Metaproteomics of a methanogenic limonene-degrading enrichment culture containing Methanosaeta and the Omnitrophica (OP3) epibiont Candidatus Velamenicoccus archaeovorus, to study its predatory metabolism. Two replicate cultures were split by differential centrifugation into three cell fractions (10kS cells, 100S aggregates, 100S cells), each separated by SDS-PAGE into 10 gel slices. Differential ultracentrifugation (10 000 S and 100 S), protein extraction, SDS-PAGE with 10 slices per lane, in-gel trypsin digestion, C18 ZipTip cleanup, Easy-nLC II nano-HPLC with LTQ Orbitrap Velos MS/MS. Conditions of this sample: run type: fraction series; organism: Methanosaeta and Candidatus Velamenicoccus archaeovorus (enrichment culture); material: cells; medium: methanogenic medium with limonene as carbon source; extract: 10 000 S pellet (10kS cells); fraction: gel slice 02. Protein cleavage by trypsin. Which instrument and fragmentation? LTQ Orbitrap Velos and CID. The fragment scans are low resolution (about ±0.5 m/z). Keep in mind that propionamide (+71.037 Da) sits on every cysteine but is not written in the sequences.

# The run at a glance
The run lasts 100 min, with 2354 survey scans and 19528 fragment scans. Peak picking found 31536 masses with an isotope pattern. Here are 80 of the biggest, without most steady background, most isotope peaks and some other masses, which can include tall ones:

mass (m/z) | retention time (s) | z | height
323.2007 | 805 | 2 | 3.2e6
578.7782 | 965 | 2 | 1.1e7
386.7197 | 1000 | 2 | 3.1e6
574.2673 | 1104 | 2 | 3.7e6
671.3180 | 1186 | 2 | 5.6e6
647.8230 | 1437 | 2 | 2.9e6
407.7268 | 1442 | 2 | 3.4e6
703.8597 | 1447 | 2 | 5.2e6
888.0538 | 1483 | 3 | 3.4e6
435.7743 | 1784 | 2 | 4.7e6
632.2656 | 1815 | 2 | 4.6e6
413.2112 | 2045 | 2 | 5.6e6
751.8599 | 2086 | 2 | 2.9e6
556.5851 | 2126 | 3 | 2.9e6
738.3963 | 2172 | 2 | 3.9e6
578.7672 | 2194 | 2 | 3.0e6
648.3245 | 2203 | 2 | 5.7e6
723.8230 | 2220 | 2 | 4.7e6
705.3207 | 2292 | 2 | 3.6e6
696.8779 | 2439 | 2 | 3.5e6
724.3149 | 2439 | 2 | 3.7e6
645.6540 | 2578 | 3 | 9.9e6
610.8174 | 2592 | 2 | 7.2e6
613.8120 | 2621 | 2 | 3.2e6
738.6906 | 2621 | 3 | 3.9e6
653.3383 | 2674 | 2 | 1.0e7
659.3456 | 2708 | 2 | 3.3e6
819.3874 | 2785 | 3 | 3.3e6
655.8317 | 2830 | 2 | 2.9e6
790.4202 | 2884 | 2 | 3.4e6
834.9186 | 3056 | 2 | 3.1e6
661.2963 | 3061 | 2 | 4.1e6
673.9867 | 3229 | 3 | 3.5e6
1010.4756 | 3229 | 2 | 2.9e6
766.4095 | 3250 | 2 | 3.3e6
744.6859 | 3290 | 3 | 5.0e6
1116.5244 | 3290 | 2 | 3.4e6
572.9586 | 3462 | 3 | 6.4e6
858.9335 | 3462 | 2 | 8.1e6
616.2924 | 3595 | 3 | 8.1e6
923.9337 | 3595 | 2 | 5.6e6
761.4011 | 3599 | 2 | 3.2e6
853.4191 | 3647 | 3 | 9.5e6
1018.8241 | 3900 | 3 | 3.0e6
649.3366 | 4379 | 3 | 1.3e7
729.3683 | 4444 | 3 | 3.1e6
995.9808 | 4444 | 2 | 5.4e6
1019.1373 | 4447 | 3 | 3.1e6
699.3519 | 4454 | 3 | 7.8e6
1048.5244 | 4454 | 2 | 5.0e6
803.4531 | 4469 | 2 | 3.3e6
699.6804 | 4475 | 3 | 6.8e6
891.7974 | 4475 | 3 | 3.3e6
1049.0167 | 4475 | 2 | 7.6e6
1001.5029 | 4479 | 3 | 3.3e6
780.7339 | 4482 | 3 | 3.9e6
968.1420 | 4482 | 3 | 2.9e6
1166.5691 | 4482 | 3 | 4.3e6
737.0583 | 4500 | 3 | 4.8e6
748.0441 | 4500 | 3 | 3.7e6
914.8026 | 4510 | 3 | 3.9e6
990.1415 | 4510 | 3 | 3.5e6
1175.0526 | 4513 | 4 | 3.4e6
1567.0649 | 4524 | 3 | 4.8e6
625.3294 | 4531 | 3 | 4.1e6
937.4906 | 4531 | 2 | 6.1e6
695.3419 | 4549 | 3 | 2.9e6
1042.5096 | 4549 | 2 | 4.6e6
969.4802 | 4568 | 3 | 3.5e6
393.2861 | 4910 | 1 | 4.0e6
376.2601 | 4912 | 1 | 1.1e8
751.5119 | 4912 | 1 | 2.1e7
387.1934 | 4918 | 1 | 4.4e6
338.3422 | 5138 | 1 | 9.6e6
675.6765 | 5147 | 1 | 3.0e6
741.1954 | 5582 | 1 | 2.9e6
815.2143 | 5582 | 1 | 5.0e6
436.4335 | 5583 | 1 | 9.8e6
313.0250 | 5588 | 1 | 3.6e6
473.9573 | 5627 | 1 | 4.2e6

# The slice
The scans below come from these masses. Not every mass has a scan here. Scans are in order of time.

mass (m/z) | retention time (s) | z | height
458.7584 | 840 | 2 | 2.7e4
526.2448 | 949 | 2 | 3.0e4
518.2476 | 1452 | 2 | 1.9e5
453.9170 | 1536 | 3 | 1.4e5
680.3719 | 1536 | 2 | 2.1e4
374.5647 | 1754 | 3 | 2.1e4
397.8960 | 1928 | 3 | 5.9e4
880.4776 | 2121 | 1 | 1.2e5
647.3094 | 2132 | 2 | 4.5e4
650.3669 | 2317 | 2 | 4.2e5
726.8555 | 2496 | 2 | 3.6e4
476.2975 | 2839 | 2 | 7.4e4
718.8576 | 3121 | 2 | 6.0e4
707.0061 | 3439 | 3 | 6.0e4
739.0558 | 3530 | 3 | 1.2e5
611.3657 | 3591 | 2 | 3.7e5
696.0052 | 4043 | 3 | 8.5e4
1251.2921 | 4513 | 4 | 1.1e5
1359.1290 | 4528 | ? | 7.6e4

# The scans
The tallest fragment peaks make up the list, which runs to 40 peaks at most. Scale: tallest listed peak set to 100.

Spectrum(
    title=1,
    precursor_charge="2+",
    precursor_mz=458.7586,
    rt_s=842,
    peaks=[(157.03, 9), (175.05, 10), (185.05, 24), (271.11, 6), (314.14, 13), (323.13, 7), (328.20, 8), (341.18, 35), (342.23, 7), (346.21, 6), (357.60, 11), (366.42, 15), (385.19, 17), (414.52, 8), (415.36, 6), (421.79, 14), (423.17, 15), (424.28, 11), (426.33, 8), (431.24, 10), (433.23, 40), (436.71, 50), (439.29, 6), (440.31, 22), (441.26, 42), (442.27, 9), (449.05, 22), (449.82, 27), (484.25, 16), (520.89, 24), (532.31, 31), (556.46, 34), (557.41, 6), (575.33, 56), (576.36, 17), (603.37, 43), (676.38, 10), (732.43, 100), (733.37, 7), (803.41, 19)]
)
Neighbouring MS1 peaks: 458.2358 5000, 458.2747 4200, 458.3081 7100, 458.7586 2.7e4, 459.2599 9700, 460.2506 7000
Peak annotations:
157.03	a2
185.05	b2
314.14	b3
328.20	y3-H2O
346.21	y3
385.19	b4
433.23	y4
449.82	precursor-H2O++
484.25	b5
532.31	y5
603.37	y6
732.43	y7
733.37	y7 isotope
803.41	y8
Likeliest peptide: IAEAVSQAK
Confidence: 99%

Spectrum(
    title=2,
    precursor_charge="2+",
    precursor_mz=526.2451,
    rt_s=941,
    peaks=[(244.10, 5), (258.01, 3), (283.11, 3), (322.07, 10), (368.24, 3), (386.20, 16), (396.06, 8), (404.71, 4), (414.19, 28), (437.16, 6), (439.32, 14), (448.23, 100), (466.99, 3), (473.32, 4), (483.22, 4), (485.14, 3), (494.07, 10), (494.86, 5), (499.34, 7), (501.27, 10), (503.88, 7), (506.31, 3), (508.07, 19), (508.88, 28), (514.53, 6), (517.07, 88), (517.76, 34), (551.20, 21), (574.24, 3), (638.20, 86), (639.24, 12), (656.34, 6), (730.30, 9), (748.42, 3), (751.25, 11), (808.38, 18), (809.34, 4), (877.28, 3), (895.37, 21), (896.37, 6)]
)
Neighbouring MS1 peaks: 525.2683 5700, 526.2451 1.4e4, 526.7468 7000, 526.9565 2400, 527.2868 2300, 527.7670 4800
Peak annotations:
244.10	b3
283.11	b4-H2O
322.07	y2
386.20	a5
404.71	y7++
414.19	b5
437.16	y3
439.32	y8-H2O++
448.23	y8++
473.32	a6
483.22	b6-H2O
501.27	b6
517.07	precursor-H2O++
551.20	y4
638.20	y5
639.24	y5 isotope
730.30	b8
751.25	y6
808.38	y7
809.34	y7 isotope
895.37	y8
896.37	y8 isotope
Likeliest peptide: GVSGLSNDM[Oxidation]R
Confidence: 99%

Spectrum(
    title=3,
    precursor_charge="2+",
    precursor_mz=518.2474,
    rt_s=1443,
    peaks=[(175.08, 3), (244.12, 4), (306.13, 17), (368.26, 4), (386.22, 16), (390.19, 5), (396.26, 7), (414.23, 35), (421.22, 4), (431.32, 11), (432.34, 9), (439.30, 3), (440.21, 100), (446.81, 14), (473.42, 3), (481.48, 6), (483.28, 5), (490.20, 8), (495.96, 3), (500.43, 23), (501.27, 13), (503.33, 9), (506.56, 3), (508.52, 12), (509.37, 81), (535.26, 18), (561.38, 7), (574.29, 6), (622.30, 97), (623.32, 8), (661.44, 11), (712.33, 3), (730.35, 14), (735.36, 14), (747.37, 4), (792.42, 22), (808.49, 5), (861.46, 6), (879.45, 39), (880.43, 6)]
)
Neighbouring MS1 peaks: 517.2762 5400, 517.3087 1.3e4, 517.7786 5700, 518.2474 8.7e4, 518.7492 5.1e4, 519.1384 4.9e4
Compared with scan 2, the neutral mass is about 16.00 Da lighter. Shared peaks include scan 2's b3, b5 and b8. Moved by the same mass: scan 2's y2 to 306.13, y3 to 421.22, y4 to 535.26, y5 to 622.30, y6 to 735.36.
Peak annotations:
175.08	y1
244.12	b3
306.13	y2
368.26	y6++
386.22	a5
396.26	b5-H2O
414.23	b5
421.22	y3
431.32	y8-H2O++
440.21	y8++
483.28	b6-H2O
509.37	precursor-H2O++
535.26	y4
622.30	y5
623.32	y5 isotope
712.33	b8-H2O
730.35	b8
735.36	y6
792.42	y7
879.45	y8
880.43	y8 isotope
Likeliest peptide: GVSGLSNDMR
Confidence: 99%

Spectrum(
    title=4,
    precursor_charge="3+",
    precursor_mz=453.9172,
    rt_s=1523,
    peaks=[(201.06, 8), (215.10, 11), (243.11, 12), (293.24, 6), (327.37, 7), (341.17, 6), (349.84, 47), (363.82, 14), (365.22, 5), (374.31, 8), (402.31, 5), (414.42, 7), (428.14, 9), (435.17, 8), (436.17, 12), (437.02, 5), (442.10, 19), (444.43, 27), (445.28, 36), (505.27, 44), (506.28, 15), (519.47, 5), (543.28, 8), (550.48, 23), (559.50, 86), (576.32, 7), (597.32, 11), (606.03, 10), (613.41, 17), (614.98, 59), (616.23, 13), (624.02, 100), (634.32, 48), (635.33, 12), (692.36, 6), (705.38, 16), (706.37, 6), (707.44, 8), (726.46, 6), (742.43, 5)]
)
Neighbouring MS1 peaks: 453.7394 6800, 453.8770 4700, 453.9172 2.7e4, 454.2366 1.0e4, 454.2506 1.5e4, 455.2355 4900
Peak annotations:
215.10	a2
243.11	b2
363.82	b6++
365.22	y6-H2O++
374.31	y6++
428.14	b7++
505.27	y4
506.28	y4 isotope
543.28	b9++
550.48	y9-H2O++
559.50	y9++
613.41	b5
624.02	y10++
634.32	y5
635.33	y5 isotope
726.46	b6
Likeliest peptide: IEKELLETQEK
Confidence: 99%

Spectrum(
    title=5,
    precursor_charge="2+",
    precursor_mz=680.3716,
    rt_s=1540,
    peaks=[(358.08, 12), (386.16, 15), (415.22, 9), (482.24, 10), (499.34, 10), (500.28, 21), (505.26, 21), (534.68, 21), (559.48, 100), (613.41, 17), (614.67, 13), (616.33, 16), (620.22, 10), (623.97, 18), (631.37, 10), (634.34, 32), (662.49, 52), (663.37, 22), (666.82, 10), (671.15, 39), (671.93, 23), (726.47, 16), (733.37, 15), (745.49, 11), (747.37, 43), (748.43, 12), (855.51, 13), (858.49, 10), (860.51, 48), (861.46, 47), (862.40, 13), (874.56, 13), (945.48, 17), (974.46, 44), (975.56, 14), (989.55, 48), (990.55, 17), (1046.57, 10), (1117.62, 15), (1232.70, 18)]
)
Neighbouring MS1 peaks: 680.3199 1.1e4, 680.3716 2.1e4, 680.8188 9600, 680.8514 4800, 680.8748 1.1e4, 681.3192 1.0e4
Same neutral mass as scan 4, in a different charge state and at about the same time. Shared peaks include that scan's b5, b6, y4, y5, y9++ and y10++.
Peak annotations:
386.16	y3-H2O
482.24	b4-H2O
500.28	b4
505.26	y4
559.48	y9++
613.41	b5
616.33	y5-H2O
623.97	y10++
634.34	y5
671.15	precursor-H2O++
726.47	b6
747.37	y6
748.43	y6 isotope
855.51	b7
860.51	y7
989.55	y8
990.55	y8 isotope
1117.62	y9
Likeliest peptide: IEKELLETQEK
Confidence: 99%

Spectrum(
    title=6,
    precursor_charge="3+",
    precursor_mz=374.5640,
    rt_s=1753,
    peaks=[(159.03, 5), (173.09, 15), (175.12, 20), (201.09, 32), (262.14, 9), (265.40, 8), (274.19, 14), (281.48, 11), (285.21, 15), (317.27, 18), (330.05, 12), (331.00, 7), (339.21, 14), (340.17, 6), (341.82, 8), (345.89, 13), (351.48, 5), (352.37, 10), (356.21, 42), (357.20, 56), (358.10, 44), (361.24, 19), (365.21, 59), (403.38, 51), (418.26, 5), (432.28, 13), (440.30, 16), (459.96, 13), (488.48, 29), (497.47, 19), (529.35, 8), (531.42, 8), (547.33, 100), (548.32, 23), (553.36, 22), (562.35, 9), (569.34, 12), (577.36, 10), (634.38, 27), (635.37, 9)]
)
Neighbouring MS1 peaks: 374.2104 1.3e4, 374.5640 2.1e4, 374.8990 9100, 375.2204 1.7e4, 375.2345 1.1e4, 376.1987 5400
Peak annotations:
159.03	y3++
285.21	y5++ or y8+++
317.27	y3
341.82	y6++
345.89	b6++
403.38	b7++
432.28	y4
440.30	b4
459.96	b8++
488.48	b9++
553.36	b5
569.34	y5
Likeliest peptide: RIGILHDIGK
Confidence: 99%

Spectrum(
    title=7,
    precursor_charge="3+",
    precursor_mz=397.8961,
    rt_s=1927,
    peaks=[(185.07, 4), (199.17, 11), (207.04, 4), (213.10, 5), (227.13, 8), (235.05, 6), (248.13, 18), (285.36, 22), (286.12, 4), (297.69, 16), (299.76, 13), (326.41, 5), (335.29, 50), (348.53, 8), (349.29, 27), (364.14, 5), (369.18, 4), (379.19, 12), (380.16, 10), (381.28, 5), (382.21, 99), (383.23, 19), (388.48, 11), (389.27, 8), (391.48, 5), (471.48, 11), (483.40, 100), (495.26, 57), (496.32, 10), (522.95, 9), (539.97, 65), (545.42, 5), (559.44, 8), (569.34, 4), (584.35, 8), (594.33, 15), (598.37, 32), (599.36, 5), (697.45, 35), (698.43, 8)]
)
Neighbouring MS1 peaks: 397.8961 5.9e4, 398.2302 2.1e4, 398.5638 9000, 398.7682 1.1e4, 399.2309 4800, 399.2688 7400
Peak annotations:
199.17	a2
227.13	b2
248.13	y4++
297.69	y5++
299.76	b6++
349.29	b7++
364.14	y3-H2O
382.21	y3
383.23	y3 isotope
483.40	y9++
495.26	y4
496.32	y4 isotope
522.95	b10++
539.97	y10++
594.33	y5
598.37	b6
599.36	b6 isotope
697.45	b7
698.43	b7 isotope
Likeliest peptide: LLKDGAVLPHE
Confidence: 99%

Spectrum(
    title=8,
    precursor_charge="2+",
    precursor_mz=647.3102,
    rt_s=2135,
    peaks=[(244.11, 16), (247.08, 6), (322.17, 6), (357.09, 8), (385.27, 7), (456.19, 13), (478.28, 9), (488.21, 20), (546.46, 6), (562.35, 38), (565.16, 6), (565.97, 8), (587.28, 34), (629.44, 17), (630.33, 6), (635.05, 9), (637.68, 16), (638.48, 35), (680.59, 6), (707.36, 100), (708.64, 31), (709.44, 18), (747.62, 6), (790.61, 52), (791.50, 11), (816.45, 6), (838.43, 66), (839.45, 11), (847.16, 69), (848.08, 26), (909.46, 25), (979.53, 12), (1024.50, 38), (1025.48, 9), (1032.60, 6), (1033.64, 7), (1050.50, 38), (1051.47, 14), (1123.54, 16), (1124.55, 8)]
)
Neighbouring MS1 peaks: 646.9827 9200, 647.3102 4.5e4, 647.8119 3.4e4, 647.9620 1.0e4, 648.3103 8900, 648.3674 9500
Peak annotations:
244.11	y2
385.27	b4
456.19	b5
478.28	y4
562.35	y11++
587.28	b6
638.48	precursor-H2O++
707.36	y7
816.45	b9
838.43	y8
839.45	y8 isotope
909.46	y9
979.53	b10
1024.50	y10
1025.48	y10 isotope
1032.60	b11-H2O
1050.50	b11
1051.47	b11 isotope
1123.54	y11
1124.55	y11 isotope
Likeliest peptide: VAVDAMGGDYAPK
Confidence: 99%

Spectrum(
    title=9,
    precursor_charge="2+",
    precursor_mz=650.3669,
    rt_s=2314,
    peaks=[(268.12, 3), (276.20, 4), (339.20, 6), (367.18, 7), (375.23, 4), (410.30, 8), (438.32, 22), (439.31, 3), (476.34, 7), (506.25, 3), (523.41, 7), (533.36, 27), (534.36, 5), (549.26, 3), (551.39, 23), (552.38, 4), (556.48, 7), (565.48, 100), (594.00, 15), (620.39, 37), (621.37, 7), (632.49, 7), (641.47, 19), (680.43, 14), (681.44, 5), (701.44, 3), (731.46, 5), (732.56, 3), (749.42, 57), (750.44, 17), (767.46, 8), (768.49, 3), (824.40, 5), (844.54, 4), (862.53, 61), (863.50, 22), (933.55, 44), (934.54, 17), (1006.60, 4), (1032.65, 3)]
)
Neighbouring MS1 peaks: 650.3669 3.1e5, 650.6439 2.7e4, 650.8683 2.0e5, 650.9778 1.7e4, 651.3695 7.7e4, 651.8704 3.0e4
Peak annotations:
268.12	b3
276.20	y2
339.20	a4
367.18	b4
375.23	y3
410.30	a5
438.32	b5
439.31	b5 isotope
476.34	y4
523.41	a6
533.36	y5
534.36	y5 isotope
551.39	b6
552.38	b6 isotope
565.48	y11++
594.00	y12++
620.39	y6
621.37	y6 isotope
641.47	precursor-H2O++
680.43	b7
681.44	b7 isotope
731.46	y7-H2O
732.56	y7-H2O isotope
749.42	y7
750.44	y7 isotope
767.46	b8
768.49	b8 isotope
824.40	b9
844.54	y8-H2O
862.53	y8
863.50	y8 isotope
933.55	y9
934.54	y9 isotope
1006.60	b11-H2O
1032.65	y10
Likeliest peptide: LGPVALESGTVTR
Confidence: 99%

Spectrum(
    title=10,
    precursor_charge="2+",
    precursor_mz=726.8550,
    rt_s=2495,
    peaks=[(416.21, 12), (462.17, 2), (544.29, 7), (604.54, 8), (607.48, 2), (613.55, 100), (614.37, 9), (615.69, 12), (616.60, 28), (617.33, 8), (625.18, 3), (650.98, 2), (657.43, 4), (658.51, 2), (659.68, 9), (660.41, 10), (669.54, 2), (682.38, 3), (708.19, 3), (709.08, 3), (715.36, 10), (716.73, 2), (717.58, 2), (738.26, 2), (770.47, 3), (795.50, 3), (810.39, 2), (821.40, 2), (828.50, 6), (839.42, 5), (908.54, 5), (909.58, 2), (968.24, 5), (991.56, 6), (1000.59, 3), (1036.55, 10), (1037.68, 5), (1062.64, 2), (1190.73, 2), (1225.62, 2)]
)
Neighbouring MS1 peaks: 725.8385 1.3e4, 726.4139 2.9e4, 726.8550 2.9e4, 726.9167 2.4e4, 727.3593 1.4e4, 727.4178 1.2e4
Peak annotations:
462.17	b4
614.37	y5
625.18	b5
660.41	y11-H2O++
715.36	y6
738.26	b6
821.40	b7-H2O
828.50	y7
839.42	b7
991.56	y8
1062.64	y9
Likeliest peptide: DM[Oxidation]QAYLTPEQLK
Confidence: 99%

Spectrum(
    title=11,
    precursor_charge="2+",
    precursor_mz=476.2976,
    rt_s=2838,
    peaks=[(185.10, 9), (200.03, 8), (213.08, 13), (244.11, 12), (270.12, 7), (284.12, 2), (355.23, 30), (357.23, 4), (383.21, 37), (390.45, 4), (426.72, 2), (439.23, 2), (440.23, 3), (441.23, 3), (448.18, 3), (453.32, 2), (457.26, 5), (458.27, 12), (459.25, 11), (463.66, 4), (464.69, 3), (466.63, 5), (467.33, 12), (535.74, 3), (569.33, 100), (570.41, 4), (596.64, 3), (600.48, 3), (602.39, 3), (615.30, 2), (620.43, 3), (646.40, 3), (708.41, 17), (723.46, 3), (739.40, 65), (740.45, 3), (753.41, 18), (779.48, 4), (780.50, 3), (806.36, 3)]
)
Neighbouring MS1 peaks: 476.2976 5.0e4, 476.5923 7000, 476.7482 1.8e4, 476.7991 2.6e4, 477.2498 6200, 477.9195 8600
Peak annotations:
185.10	a2
213.08	b2
244.11	y2
270.12	b3
355.23	a4
383.21	b4
426.72	y8++
467.33	precursor-H2O++
569.33	y5
570.41	y5 isotope
708.41	b7
739.40	y7
740.45	y7 isotope
Likeliest peptide: VLGIPIDPK
Confidence: 99%

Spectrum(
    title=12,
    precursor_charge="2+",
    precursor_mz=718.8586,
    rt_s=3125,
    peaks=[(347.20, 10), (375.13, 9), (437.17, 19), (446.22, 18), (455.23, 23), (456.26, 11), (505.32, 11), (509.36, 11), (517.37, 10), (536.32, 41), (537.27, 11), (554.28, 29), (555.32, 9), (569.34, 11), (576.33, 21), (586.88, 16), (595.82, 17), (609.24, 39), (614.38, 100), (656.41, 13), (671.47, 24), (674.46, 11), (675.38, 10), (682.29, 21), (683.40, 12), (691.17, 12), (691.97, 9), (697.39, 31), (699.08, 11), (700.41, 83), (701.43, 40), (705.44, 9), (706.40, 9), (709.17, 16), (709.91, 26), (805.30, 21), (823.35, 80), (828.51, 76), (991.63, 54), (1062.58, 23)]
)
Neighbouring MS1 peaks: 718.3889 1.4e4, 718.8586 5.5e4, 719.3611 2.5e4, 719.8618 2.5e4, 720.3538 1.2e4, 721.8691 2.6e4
Against scan 10, the neutral mass is about 15.99 Da lighter. Shared peaks include scan 10's y5, y7, y8 and y9. Moved by the same mass: that scan's b4 to 446.22, b5 to 609.24, b7 to 823.35.
Peak annotations:
347.20	a3
375.13	b3
446.22	b4
517.37	y4
595.82	y10++
609.24	b5
614.38	y5
709.91	precursor-H2O++
805.30	b7-H2O
823.35	b7
828.51	y7
991.63	y8
1062.58	y9
Likeliest peptide: DMQAYLTPEQLK
Confidence: 99%

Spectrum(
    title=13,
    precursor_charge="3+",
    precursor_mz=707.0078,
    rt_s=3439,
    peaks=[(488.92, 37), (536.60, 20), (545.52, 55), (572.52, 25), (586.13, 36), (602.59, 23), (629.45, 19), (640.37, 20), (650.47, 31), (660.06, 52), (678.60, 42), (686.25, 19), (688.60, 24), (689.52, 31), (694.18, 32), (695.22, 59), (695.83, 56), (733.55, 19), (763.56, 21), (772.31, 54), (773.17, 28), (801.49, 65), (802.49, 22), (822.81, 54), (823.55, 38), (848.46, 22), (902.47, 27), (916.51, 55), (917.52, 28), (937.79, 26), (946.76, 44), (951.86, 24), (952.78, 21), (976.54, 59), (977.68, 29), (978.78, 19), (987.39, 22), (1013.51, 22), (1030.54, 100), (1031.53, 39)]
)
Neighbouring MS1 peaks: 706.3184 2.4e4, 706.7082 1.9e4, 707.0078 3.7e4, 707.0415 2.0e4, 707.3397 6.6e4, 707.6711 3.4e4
Peak annotations:
488.92	b8++
536.60	b9-H2O++
545.52	b9++
572.52	y10++
602.59	b10++
629.45	y5
660.06	b11++
688.60	b12++
694.18	y12++
733.55	b6
801.49	y7
802.49	y7 isotope
848.46	b7
916.51	y8
917.52	y8 isotope
946.76	y16++
951.86	b16++
976.54	b8
977.68	b8 isotope
987.39	b17++
1013.51	y9-NH3
1030.54	y9
1031.53	y9 isotope
Likeliest peptide: NIKETFDQLNDGDYFTAK
Confidence: 90%

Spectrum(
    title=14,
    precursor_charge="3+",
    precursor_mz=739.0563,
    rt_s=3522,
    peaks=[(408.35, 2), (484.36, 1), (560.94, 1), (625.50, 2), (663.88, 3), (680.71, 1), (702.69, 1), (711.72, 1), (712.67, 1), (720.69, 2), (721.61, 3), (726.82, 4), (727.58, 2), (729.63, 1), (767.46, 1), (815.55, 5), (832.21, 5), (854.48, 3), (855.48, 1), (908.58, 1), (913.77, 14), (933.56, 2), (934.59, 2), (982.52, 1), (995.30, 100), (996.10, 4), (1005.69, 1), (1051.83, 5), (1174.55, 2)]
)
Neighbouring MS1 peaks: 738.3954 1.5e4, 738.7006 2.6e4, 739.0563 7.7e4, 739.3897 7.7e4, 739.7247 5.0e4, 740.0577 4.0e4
Peak annotations:
663.88	y17+++
815.55	y8
832.21	y15++
913.77	y16++
995.30	y17++
1051.83	y18++
Likeliest peptide: IIYYEEYIVVDPGDTGLKK
Confidence: 90%

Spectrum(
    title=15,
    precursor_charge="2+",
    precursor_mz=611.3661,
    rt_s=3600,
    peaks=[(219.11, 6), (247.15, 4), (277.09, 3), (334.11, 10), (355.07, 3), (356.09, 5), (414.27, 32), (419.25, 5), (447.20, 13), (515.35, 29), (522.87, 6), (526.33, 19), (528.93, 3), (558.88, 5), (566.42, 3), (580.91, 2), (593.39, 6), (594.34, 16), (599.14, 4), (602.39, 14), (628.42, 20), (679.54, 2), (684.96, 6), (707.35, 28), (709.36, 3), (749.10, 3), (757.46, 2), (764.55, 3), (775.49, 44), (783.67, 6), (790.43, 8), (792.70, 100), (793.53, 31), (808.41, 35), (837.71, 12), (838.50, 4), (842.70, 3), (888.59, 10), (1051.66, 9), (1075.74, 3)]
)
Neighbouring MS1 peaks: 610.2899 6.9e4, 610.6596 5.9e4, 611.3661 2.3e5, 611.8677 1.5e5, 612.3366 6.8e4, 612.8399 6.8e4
Peak annotations:
334.11	b3
414.27	y4
419.25	a4
447.20	b4
515.35	y5
526.33	y9++
566.42	a5
594.34	b5
602.39	precursor-H2O++
628.42	y6
707.35	b6
757.46	y7-H2O
775.49	y7
790.43	b7-H2O
808.41	b7
888.59	y8
1051.66	y9
1075.74	b10
Likeliest peptide: AVYLFLTPVAK
Confidence: 99%

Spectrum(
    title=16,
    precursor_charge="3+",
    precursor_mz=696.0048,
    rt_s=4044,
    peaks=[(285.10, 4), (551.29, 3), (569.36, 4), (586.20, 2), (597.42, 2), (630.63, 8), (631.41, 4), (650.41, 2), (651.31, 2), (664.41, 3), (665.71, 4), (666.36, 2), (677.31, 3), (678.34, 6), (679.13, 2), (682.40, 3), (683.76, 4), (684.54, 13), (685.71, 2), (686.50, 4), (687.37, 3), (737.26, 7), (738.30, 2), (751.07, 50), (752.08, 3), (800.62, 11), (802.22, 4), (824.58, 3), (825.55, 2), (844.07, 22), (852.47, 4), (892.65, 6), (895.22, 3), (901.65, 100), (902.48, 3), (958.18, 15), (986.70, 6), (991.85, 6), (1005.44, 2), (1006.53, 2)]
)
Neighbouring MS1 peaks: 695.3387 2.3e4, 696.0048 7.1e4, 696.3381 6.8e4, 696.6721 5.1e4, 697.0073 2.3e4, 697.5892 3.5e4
Peak annotations:
285.10	b3
586.20	b6
650.41	y5
665.71	y11++
737.26	y6
751.07	y13++
800.62	y14++
844.07	y15++
852.47	y7
901.65	y16++
958.18	y17++
986.70	y18++
Likeliest peptide: NGLDSVIGAMEFDSPQHLR
Confidence: 99%

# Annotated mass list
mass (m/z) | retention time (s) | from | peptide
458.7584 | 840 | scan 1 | IAEAVSQAK
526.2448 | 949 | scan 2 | GVSGLSNDM[Oxidation]R
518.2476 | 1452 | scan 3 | GVSGLSNDMR
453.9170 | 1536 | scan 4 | IEKELLETQEK
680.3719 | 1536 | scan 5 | IEKELLETQEK
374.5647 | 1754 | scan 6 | RIGILHDIGK
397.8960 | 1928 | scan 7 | LLKDGAVLPHE
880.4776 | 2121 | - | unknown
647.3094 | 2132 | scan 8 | VAVDAMGGDYAPK
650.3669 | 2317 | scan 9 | LGPVALESGTVTR
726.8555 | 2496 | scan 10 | DM[Oxidation]QAYLTPEQLK
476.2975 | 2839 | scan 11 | VLGIPIDPK
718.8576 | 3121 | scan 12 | DMQAYLTPEQLK
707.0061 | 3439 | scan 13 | NIKETFDQLNDGDYFTAK
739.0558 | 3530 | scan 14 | IIYYEEYIVVDPGDTGLKK
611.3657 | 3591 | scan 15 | AVYLFLTPVAK
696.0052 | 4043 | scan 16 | NGLDSVIGAMEFDSPQHLR
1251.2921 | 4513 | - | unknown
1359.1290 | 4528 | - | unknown